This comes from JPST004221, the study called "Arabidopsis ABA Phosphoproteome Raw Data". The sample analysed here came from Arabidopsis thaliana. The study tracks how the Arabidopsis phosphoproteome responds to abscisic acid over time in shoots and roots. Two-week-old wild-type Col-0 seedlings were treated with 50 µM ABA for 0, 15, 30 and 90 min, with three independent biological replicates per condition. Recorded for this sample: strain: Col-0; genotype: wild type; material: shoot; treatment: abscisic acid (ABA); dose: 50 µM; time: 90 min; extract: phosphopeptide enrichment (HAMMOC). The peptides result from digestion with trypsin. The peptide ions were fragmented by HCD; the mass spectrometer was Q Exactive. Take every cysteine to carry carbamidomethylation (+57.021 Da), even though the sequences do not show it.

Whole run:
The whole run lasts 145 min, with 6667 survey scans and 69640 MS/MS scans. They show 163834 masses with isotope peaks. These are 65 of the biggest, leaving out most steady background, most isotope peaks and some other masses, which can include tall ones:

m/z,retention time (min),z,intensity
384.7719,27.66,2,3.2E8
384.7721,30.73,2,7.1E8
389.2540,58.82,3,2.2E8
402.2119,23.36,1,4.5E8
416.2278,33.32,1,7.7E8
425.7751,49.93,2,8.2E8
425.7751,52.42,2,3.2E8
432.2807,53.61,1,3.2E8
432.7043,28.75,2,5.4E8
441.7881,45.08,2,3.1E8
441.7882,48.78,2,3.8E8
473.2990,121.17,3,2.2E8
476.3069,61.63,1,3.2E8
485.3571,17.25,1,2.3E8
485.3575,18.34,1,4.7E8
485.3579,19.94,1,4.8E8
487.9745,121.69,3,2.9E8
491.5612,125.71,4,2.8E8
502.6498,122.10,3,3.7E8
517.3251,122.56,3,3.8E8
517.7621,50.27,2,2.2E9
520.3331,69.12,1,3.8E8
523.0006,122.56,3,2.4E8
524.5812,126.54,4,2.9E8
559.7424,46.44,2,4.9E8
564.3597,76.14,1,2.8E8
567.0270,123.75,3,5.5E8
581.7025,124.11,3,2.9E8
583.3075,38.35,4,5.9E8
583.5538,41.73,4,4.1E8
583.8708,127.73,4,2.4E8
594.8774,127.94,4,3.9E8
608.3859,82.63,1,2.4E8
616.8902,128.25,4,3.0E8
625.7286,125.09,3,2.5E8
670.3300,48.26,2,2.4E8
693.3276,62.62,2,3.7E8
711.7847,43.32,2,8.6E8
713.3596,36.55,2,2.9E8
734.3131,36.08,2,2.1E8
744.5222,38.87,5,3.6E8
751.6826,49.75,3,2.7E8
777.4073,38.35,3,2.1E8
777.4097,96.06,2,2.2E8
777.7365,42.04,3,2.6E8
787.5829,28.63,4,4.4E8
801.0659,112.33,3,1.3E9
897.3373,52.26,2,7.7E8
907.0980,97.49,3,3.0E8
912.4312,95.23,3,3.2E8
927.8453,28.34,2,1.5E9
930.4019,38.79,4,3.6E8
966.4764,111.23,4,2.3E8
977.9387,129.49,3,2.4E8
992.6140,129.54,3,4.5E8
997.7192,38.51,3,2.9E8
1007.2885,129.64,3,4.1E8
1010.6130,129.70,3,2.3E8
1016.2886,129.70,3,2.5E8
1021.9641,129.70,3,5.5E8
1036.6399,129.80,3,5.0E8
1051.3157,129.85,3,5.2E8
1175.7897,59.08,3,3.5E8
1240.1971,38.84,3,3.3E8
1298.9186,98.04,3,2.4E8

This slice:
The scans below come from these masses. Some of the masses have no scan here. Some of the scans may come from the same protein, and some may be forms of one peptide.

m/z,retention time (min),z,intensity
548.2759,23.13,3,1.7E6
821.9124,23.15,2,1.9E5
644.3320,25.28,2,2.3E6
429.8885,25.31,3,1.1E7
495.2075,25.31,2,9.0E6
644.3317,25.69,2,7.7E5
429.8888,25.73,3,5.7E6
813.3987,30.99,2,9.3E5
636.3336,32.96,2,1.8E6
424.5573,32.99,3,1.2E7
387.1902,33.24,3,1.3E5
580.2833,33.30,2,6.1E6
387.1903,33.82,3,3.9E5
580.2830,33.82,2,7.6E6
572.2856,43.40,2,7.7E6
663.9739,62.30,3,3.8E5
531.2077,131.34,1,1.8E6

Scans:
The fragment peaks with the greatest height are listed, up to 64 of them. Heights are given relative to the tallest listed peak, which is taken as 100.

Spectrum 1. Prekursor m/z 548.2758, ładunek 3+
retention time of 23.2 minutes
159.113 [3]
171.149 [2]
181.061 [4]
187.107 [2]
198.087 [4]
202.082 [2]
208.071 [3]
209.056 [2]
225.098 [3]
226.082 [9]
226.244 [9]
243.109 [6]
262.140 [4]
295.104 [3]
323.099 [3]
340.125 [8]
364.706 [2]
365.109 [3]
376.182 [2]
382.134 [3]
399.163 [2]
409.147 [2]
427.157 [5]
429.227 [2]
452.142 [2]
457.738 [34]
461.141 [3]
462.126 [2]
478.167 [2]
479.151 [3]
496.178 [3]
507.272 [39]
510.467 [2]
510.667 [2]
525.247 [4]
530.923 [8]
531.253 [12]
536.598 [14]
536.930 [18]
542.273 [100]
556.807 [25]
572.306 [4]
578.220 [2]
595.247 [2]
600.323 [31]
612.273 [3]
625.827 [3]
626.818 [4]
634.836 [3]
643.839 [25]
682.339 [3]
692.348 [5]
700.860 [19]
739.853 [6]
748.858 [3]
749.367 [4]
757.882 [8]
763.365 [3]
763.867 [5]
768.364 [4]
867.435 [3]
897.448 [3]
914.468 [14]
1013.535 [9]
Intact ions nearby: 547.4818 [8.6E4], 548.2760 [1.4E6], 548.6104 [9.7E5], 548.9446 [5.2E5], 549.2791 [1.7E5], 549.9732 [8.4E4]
What each peak is:
y2 262.140
y3 376.182
y5 572.306
y6^2+ 364.706
y7^2+ 429.227
y8 914.468
y8^2+ 457.738
y9 1013.535
y9^2+ 507.272
y10^2+ 556.807
y11^2+ 600.323
y12^2+ 643.839
y13^2+ 700.860
y14^2+ 757.882
b2 243.109
b14^2+ 748.858
y8-NH3 897.448
y12-H2O^2+ 634.836
y13-NH3^2+ 692.348
y14-NH3^2+ 749.367
b2-H2O 225.098
b2-NH3 226.082
b3-NH3 340.125
b4-NH3 427.157
b6-H2O 612.273
b8-H2O 768.364
b13-H2O^2+ 682.339
b14-H2O^2+ 739.853
precursor-H2O^3+ 542.273
internal-SV-CO 159.113
internal-SV 187.107
internal-NS 202.082
Peptide: QNNSSVVGERPVNDK
Confidence: secure, 99%

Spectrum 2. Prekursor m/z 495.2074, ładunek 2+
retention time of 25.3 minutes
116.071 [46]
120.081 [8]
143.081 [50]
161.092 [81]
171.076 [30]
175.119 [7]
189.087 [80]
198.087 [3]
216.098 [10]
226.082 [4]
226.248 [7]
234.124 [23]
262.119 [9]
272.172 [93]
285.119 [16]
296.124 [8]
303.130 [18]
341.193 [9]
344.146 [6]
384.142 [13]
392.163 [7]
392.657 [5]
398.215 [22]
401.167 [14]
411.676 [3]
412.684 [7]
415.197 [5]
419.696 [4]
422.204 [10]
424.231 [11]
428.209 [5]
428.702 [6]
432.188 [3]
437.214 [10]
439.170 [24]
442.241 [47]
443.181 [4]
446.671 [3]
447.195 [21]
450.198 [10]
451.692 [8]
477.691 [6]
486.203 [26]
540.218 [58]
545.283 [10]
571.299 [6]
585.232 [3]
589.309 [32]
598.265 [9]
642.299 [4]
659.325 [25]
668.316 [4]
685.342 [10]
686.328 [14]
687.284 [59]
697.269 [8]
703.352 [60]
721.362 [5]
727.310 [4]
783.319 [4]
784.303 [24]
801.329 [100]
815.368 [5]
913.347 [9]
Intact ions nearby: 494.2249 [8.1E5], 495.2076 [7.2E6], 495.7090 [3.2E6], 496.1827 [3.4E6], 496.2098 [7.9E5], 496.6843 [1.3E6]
What each peak is:
y1 175.119
y2 272.172
y3 439.170
y4 540.218
y5 687.284
y5^2+ 344.146
y6 801.329
y6^2+ 401.167
y7^2+ 451.692
b2 189.087
b3 303.130
b4 450.198
y3-H3PO4 341.193
y4-H3PO4 442.241
y5-H3PO4 589.309
y6-H3PO4 703.352
y6-H2O 783.319
y6-NH3 784.303
y6-H2O^2+ 392.163
y6-NH3^2+ 392.657
y7-NH3^2+ 443.181
b2-H2O 171.076
b3-H2O 285.119
b4-H2O 432.188
a2 161.092
a4 422.204
precursor-H2O^2+ 486.203
internal-TN-H2O 198.087
internal-TN 216.098
internal-NF-CO 234.124
internal-NF 262.119
Imm-F 120.081
Peptide: STNFTS[Phospho]PR
Confidence: secure, 99%

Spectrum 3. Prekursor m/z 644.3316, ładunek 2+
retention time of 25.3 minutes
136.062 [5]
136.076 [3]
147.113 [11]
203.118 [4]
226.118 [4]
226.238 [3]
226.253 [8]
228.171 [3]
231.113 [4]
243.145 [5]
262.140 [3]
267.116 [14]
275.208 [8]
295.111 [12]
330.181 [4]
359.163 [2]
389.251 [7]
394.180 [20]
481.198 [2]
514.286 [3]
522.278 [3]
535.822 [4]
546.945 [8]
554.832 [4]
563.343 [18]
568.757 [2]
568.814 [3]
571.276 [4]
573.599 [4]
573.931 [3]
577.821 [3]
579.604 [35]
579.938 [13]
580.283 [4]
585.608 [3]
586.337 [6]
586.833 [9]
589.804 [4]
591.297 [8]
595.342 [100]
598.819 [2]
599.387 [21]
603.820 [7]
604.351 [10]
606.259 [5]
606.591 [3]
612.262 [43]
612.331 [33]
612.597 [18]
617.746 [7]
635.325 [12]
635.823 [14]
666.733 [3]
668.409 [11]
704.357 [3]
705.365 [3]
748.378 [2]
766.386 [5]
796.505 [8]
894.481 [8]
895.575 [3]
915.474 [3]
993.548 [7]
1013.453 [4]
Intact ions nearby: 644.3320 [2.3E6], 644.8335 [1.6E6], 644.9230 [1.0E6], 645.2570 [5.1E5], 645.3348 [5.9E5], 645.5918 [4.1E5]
What each peak is:
y1 147.113
y2 275.208
y3 389.251
y5 599.387
y6 766.386
y7 894.481
y8 993.548
b2 295.111
b3 394.180
b4 522.278
b8 1013.453
b9^2+ 571.276
y6-H3PO4 668.409
y6-H2O 748.378
y7-H3PO4 796.505
y8-H3PO4 895.575
b2-CH4SO 231.113
b3-CH4SO 330.181
b5-H3PO4 591.297
b8-H3PO4 915.474
a2 267.116
precursor-H3PO4^2+ 595.342
precursor-CH4SO^2+ 612.331
precursor-H2O^2+ 635.325
precursor-NH3^2+ 635.823
internal-VK 228.171
internal-NK 243.145
Peptide: M[Oxidation]FVKS[Phospho]PLNKK
Confidence: secure, 99%

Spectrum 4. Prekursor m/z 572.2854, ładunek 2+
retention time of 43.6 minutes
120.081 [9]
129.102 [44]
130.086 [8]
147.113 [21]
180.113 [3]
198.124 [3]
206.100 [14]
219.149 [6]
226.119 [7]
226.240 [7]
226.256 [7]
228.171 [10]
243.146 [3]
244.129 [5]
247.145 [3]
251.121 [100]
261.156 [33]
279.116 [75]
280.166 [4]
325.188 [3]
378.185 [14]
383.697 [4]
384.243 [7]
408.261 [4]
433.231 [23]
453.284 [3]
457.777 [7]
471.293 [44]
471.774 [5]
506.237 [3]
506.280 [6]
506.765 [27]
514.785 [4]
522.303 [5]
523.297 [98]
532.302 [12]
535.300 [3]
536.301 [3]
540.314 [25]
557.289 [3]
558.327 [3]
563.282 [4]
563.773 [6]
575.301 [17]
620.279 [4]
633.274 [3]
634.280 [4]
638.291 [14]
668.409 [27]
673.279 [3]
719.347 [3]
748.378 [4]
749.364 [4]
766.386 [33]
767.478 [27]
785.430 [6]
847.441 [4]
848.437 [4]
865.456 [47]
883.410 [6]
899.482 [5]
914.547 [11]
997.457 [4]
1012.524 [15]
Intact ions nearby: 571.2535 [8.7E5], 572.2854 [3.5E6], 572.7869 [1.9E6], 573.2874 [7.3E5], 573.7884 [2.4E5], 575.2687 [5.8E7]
What each peak is:
y1 147.113
y2 261.156
y4 471.293
y5 638.291
y6 766.386
y6^2+ 383.697
y7 865.456
y7^2+ 433.231
y8 1012.524
y8^2+ 506.765
b2 279.116
b3 378.185
b4 506.280
b5 673.279
b7 883.410
b8 997.457
y1-H2O 129.102
y1-NH3 130.086
y2-H2O 243.146
y2-NH3 244.129
y4-H2O 453.284
y5-H3PO4 540.314
y5-H2O 620.279
y6-H3PO4 668.409
y6-H2O 748.378
y6-NH3 749.364
y7-H3PO4 767.478
y7-H2O 847.441
y7-H3PO4^2+ 384.243
y8-H3PO4 914.547
y8-H3PO4^2+ 457.777
b5-H3PO4 575.301
b8-H3PO4 899.482
a2 251.121
precursor-H3PO4^2+ 523.297
precursor-H2O^2+ 563.282
precursor-NH3^2+ 563.773
internal-FV-CO 219.149
internal-VK 228.171
internal-FV 247.145
internal-PLN 325.188
internal-KS[Phospho]PL 506.237
Imm-F 120.081
Peptide: MFVKS[Phospho]PLNK
Confidence: secure, 99%

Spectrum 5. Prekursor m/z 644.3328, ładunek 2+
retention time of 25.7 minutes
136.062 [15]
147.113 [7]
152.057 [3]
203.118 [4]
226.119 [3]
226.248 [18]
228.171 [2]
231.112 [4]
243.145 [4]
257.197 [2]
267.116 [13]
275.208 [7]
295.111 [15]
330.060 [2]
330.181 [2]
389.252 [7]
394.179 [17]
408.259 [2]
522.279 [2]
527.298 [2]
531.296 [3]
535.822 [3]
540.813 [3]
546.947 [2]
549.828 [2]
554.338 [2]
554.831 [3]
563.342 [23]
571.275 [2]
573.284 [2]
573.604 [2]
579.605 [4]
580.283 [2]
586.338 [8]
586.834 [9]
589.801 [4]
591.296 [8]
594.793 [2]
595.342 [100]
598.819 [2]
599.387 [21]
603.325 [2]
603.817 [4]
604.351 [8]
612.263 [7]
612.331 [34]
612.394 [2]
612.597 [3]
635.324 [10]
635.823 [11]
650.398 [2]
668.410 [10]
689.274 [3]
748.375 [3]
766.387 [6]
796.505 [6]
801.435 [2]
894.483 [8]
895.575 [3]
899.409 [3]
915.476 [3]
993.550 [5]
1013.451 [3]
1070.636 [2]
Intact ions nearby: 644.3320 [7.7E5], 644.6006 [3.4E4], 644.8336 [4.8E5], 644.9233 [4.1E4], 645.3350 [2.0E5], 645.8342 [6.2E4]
Same precursor as scan 3 and at about the same time. Shared peaks include scan 3's b9^2+, y1, y2, y3, y5, y6, y7 and y8.
What each peak is:
y1 147.113
y2 275.208
y3 389.252
y5 599.387
y6 766.387
y7 894.483
y8 993.550
b2 295.111
b3 394.179
b4 522.279
b5 689.274
b7 899.409
b8 1013.451
b9^2+ 571.275
y2-H2O 257.197
y6-H3PO4 668.410
y6-H2O 748.375
y7-H3PO4 796.505
y8-H3PO4 895.575
b2-CH4SO 231.112
b3-CH4SO 330.181
b5-H3PO4 591.296
b7-H3PO4 801.435
b8-H3PO4 915.476
a2 267.116
precursor-H3PO4^2+ 595.342
precursor-CH4SO^2+ 612.331
precursor-H2O^2+ 635.324
precursor-NH3^2+ 635.823
internal-VK 228.171
internal-NK 243.145
Peptide: M[Oxidation]FVKS[Phospho]PLNKK
Confidence: secure, 99%

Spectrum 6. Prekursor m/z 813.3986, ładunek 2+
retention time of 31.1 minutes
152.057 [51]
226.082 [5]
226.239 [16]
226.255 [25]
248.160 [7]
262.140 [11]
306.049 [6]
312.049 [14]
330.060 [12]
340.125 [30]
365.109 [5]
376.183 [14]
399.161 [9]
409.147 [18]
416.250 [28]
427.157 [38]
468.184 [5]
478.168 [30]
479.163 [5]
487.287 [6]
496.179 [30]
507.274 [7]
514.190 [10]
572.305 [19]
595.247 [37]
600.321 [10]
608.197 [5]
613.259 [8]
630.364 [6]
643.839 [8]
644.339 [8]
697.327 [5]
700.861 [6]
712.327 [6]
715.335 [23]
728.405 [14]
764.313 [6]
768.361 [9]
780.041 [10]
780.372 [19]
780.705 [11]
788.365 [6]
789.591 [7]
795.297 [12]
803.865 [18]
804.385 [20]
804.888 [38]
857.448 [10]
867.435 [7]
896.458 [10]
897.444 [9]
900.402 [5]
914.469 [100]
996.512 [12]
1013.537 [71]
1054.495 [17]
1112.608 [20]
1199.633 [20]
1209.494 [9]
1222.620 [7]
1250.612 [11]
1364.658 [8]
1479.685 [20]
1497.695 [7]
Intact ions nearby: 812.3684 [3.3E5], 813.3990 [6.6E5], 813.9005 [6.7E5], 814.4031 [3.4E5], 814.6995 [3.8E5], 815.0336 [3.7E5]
Compared with scan 1, this peptide measures about 17.02 Da lighter. Shared peaks include scan 1's y3, y5, y8, y9, y9^2+, y11^2+, y12^2+ and y13^2+. Moved by the same mass: that scan's b2 to 226.082.
What each peak is:
y2 262.140
y3 376.183
y5 572.305
y6 728.405
y7 857.448
y8 914.469
y9 1013.537
y9^2+ 507.274
y10 1112.608
y11 1199.633
y11^2+ 600.321
y12^2+ 643.839
y13^2+ 700.861
b2 226.082
b3 340.125
b4 427.157
b5 514.190
b6 613.259
b7 712.327
b10 1054.495
b12 1250.612
b13 1364.658
b14 1479.685
y8-H2O 896.458
y8-NH3 897.444
y9-NH3 996.512
b4-H2O 409.147
b5-H2O 496.179
b6-H2O 595.247
a4 399.161
a12 1222.620
precursor-NH3^2+ 804.888
y12^2+ M+1 644.339
Peptide: [Gln->pyro-Glu]-QNNSSVVGERPVNDK
Confidence: secure, 99%

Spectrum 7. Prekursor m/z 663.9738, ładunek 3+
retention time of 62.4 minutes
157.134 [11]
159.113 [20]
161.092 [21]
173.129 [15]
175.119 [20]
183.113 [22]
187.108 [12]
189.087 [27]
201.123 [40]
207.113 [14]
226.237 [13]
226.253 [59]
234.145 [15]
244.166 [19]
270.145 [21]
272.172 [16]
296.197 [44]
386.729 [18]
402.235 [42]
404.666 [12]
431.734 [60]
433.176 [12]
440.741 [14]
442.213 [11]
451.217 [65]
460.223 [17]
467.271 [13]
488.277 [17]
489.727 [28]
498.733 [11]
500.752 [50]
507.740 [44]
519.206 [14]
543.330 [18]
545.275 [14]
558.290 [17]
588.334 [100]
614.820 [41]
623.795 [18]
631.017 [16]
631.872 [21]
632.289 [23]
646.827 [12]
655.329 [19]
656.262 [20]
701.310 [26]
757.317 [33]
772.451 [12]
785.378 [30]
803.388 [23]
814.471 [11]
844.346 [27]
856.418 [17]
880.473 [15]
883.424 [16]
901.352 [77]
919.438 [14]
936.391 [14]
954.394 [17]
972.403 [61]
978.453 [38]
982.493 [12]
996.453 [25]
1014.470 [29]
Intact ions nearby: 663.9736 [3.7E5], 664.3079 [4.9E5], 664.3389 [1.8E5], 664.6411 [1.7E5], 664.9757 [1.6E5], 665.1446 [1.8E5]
What each peak is:
y2 234.145
y4 402.235
y6 656.262
y7 757.317
y8 844.346
y10 972.403
b2 189.087
b5 519.206
b6 632.289
b9 919.438
y6-H3PO4 558.290
y9-H3PO4 803.388
y10-H2O 954.394
b7-H2O 701.310
a2 161.092
Peptide: TSSNELSISVAGSTSS[Phospho]PASK
Confidence: favoured, 80%
Competing matches: TSSNELSISVAGSTS[Phospho]SPASK, outside chance, 20%

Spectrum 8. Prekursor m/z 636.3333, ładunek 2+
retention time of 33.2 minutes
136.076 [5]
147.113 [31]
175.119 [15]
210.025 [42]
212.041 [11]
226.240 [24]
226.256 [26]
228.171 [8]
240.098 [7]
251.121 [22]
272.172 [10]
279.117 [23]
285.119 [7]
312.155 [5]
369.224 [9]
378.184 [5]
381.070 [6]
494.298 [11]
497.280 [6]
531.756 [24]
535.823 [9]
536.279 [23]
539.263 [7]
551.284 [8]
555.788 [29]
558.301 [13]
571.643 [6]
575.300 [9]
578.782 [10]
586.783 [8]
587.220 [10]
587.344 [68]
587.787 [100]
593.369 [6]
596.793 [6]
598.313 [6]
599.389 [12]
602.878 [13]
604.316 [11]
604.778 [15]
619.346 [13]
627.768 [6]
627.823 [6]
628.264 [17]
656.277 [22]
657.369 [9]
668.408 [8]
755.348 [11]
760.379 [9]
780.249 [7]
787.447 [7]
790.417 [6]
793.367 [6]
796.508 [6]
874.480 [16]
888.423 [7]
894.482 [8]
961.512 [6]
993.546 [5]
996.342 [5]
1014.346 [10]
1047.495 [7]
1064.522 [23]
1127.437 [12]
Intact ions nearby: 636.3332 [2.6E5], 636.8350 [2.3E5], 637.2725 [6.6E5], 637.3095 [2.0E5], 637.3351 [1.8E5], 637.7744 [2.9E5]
Compared with scan 3, the neutral mass is about 16.00 Da lighter. Recurring here: that scan's y1, y5, y7 and y8. Moved by the same mass: that scan's b2 to 279.117, b3 to 378.184.
What each peak is:
y1 147.113
y5 599.389
y7 894.482
y8 993.546
y8^2+ 497.280
b2 279.117
b3 378.184
y6-H3PO4 668.408
y7-H3PO4 796.508
b5-H3PO4 575.300
a2 251.121
precursor-H3PO4^2+ 587.344
precursor-NH3^2+ 627.823
Peptide: MFVKS[Phospho]PLNKK
Confidence: secure, 99%

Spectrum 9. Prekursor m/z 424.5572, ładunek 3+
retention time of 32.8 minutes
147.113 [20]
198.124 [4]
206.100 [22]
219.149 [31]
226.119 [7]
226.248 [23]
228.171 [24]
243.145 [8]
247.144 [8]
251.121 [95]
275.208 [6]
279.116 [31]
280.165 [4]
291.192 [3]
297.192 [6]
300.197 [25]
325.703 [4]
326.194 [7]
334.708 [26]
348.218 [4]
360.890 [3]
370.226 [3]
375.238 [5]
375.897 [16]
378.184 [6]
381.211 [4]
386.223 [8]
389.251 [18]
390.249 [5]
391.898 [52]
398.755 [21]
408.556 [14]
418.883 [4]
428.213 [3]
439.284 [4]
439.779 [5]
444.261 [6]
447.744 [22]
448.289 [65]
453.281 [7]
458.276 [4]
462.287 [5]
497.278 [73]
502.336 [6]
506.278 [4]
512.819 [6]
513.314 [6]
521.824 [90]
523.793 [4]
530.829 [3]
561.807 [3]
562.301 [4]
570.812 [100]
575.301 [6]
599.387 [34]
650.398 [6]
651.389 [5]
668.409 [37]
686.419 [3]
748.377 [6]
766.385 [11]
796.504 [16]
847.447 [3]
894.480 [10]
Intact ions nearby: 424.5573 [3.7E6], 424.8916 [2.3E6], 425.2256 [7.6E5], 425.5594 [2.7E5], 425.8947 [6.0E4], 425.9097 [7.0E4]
The same neutral mass as scan 8, in a different charge state and at about the same time. Recurring here: that scan's b2, b3, y1, y5, y7 and y8^2+.
What each peak is:
y1 147.113
y2 275.208
y3 389.251
y4 502.336
y5 599.387
y5^2+ 300.197
y6 766.385
y7 894.480
y7^2+ 447.744
y8^2+ 497.278
y9^2+ 570.812
b2 279.116
b3 378.184
b4 506.278
y6-H3PO4 668.409
y6-H2O 748.377
y6-H3PO4^2+ 334.708
y7-H3PO4 796.504
y7-H3PO4^2+ 398.755
y8-H3PO4^2+ 448.289
y9-H3PO4^2+ 521.824
y9-H2O^2+ 561.807
y9-NH3^2+ 562.301
b5-H3PO4 575.301
a2 251.121
precursor-H3PO4^3+ 391.898
precursor-NH3^3+ 418.883
internal-FV-CO 219.149
internal-VK 228.171
internal-NK 243.145
internal-FV 247.144
internal-FVK 375.238
internal-PLNK 453.281
Peptide: MFVKS[Phospho]PLNKK
Confidence: secure, 99%

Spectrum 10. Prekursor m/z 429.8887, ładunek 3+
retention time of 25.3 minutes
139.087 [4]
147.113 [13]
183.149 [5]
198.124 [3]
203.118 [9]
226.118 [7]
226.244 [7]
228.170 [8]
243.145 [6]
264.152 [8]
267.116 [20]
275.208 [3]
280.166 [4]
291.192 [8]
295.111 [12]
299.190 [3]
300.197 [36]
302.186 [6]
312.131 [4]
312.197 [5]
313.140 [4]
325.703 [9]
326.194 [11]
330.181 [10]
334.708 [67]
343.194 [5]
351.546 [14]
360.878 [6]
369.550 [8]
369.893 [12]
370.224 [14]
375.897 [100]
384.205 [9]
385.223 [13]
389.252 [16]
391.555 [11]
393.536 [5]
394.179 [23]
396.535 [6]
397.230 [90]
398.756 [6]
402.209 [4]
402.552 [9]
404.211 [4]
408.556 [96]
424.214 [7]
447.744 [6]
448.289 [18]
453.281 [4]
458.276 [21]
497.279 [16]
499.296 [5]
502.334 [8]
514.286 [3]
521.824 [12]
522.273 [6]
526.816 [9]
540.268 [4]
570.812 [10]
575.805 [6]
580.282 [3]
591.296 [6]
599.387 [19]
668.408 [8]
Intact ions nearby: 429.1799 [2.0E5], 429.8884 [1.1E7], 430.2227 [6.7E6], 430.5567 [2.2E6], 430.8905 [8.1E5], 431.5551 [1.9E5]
Same neutral mass as scan 3, at another charge and at about the same time. Recurring here: scan 3's b2, b3, b4, y1, y2, y3 and y5.
What each peak is:
y1 147.113
y2 275.208
y3 389.252
y4 502.334
y5 599.387
y5^2+ 300.197
y7^2+ 447.744
y8^2+ 497.279
y9^2+ 570.812
b2 295.111
b3 394.179
b4 522.273
y6-H3PO4 668.408
y6-H3PO4^2+ 334.708
y7-H3PO4^2+ 398.756
y8-H3PO4^2+ 448.289
y9-H3PO4^2+ 521.824
b3-CH4SO 330.181
b4-CH4SO 458.276
b5-H3PO4 591.296
a2 267.116
precursor-H3PO4^3+ 397.230
precursor-CH4SO^3+ 408.556
precursor-NH3^3+ 424.214
internal-VK 228.170
internal-NK 243.145
internal-PLNK 453.281
Peptide: M[Oxidation]FVKS[Phospho]PLNKK
Confidence: secure, 99%

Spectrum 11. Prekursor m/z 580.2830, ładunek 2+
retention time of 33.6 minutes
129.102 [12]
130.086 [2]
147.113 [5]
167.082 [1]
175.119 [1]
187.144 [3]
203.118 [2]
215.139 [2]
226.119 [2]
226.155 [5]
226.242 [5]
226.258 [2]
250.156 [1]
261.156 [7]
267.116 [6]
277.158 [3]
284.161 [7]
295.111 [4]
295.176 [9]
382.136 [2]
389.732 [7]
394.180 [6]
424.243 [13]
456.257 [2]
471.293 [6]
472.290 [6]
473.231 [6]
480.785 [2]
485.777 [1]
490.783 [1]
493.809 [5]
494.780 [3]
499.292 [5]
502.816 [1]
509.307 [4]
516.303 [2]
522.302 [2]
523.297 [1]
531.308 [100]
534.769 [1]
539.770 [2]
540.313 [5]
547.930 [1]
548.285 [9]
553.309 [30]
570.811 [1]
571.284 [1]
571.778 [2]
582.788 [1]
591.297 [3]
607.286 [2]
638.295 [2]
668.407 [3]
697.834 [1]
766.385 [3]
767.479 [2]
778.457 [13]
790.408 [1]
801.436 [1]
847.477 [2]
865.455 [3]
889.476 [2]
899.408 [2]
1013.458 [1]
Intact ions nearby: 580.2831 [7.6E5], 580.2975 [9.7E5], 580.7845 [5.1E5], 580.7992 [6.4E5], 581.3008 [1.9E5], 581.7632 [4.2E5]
Compared with scan 4, this peptide measures about 16.00 Da heavier. Shared peaks include scan 4's y1, y2, y4, y5, y6 and y7. Shifted by that mass: scan 4's b2 to 295.111, b3 to 394.180, b7 to 899.408, b8 to 1013.458.
What each peak is:
y1 147.113
y2 261.156
y4 471.293
y5 638.295
y6 766.385
y7 865.455
b2 295.111
b3 394.180
b7 899.408
b8 1013.458
y1-H2O 129.102
y1-NH3 130.086
y5-H3PO4 540.313
y6-H3PO4 668.407
y7-H3PO4 767.479
b5-H3PO4 591.297
b7-H3PO4 801.436
a2 267.116
precursor-CH4SO^2+ 548.285
precursor-H2O^2+ 571.284
Peptide: M[Oxidation]FVKS[Phospho]PLNK
Confidence: secure, 99%

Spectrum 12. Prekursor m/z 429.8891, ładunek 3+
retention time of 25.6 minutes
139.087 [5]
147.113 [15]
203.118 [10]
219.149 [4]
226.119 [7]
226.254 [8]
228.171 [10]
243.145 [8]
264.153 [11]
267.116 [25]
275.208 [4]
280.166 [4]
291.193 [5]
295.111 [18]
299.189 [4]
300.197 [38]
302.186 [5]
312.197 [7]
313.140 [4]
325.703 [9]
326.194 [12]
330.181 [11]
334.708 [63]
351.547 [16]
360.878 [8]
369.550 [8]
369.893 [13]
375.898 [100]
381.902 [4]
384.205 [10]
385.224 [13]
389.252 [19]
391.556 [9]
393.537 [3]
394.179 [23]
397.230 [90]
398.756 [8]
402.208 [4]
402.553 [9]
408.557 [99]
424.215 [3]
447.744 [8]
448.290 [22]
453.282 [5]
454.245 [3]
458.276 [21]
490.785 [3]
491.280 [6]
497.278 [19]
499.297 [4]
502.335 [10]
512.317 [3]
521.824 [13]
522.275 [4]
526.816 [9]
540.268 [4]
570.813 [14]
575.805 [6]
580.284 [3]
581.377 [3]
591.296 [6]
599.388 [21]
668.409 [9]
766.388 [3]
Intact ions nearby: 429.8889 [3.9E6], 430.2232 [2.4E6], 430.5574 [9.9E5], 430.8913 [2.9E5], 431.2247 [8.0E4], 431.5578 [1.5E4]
Same precursor as scan 10 and at about the same time. The peaks in common include that scan's y2, y3, y4, y5, y5^2+, y7^2+, y8^2+ and y9^2+.
What each peak is:
y1 147.113
y2 275.208
y3 389.252
y4 502.335
y5 599.388
y5^2+ 300.197
y6 766.388
y7^2+ 447.744
y8^2+ 497.278
y9^2+ 570.813
b2 295.111
b3 394.179
b4 522.275
y6-H3PO4 668.409
y6-H3PO4^2+ 334.708
y7-H3PO4^2+ 398.756
y8-H3PO4^2+ 448.290
y9-H3PO4^2+ 521.824
b3-CH4SO 330.181
b4-CH4SO 458.276
b5-H3PO4 591.296
a2 267.116
precursor-H3PO4^3+ 397.230
precursor-CH4SO^3+ 408.557
precursor-NH3^3+ 424.215
internal-VK 228.171
internal-NK 243.145
internal-PLNK 453.282
Peptide: M[Oxidation]FVKS[Phospho]PLNKK
Confidence: secure, 99%

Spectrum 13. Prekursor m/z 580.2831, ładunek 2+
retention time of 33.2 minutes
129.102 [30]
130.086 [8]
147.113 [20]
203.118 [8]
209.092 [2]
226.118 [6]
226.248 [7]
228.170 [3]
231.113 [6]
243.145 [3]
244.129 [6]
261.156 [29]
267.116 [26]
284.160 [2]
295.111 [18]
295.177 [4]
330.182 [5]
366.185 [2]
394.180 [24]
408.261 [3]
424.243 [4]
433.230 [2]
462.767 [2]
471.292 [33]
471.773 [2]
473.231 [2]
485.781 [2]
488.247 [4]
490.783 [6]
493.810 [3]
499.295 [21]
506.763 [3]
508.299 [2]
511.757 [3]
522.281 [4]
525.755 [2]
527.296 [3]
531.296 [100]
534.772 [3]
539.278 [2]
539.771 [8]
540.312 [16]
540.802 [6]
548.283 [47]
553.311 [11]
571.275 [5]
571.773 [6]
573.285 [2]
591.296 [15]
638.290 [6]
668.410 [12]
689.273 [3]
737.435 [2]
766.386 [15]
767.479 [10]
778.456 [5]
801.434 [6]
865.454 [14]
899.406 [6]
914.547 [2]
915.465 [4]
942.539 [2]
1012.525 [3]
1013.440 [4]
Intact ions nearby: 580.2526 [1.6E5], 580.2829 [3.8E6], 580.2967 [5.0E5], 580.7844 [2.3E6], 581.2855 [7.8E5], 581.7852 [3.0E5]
Same precursor as scan 11 and at about the same time. The peaks in common include scan 11's b3, b7, y1, y2, y4, y5, y6 and y7.
What each peak is:
y1 147.113
y2 261.156
y4 471.292
y5 638.290
y6 766.386
y7 865.454
y7^2+ 433.230
y8 1012.525
y8^2+ 506.763
b2 295.111
b3 394.180
b5 689.273
b7 899.406
y1-H2O 129.102
y1-NH3 130.086
y2-H2O 243.145
y2-NH3 244.129
y5-H3PO4 540.312
y6-H3PO4 668.410
y7-H3PO4 767.479
y8-H3PO4 914.547
b2-CH4SO 231.113
b3-CH4SO 330.182
b5-H3PO4 591.296
b7-H3PO4 801.434
a2 267.116
a3 366.185
precursor-H3PO4^2+ 531.296
precursor-CH4SO^2+ 548.283
precursor-H2O^2+ 571.275
precursor-NH3^2+ 571.773
internal-VK 228.170
Peptide: M[Oxidation]FVKS[Phospho]PLNK
Confidence: secure, 99%

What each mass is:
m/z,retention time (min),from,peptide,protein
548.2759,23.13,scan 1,QNNSSVVGERPVNDK,REC2
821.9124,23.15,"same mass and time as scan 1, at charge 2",QNNSSVVGERPVNDK,REC2
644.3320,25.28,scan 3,M[Oxidation]FVKS[Phospho]PLNKK,REC2
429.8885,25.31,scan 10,M[Oxidation]FVKS[Phospho]PLNKK,REC2
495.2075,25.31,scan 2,STNFTS[Phospho]PR,REC2
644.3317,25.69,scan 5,M[Oxidation]FVKS[Phospho]PLNKK,REC2
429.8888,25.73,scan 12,M[Oxidation]FVKS[Phospho]PLNKK,REC2
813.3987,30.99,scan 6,[Gln->pyro-Glu]-QNNSSVVGERPVNDK,REC2
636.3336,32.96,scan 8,MFVKS[Phospho]PLNKK,REC2
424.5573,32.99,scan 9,MFVKS[Phospho]PLNKK,REC2
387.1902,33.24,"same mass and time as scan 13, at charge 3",M[Oxidation]FVKS[Phospho]PLNK,REC2
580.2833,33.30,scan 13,M[Oxidation]FVKS[Phospho]PLNK,REC2
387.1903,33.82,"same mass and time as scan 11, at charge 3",M[Oxidation]FVKS[Phospho]PLNK,REC2
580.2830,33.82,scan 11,M[Oxidation]FVKS[Phospho]PLNK,REC2
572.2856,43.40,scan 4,MFVKS[Phospho]PLNK,REC2
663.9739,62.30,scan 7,TSSNELSISVAGSTSS[Phospho]PASK (site uncertain),REC2
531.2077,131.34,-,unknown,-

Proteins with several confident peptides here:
- Scans 1, 2, 3, 4, 5, 6, 7, 8, 9, 10, 11, 12 and 13: 5 peptides of Protein REDUCED CHLOROPLAST COVERAGE 2 (REC2, F4JKH6). These scans cover residues 1288-1340 of its 1819 residues.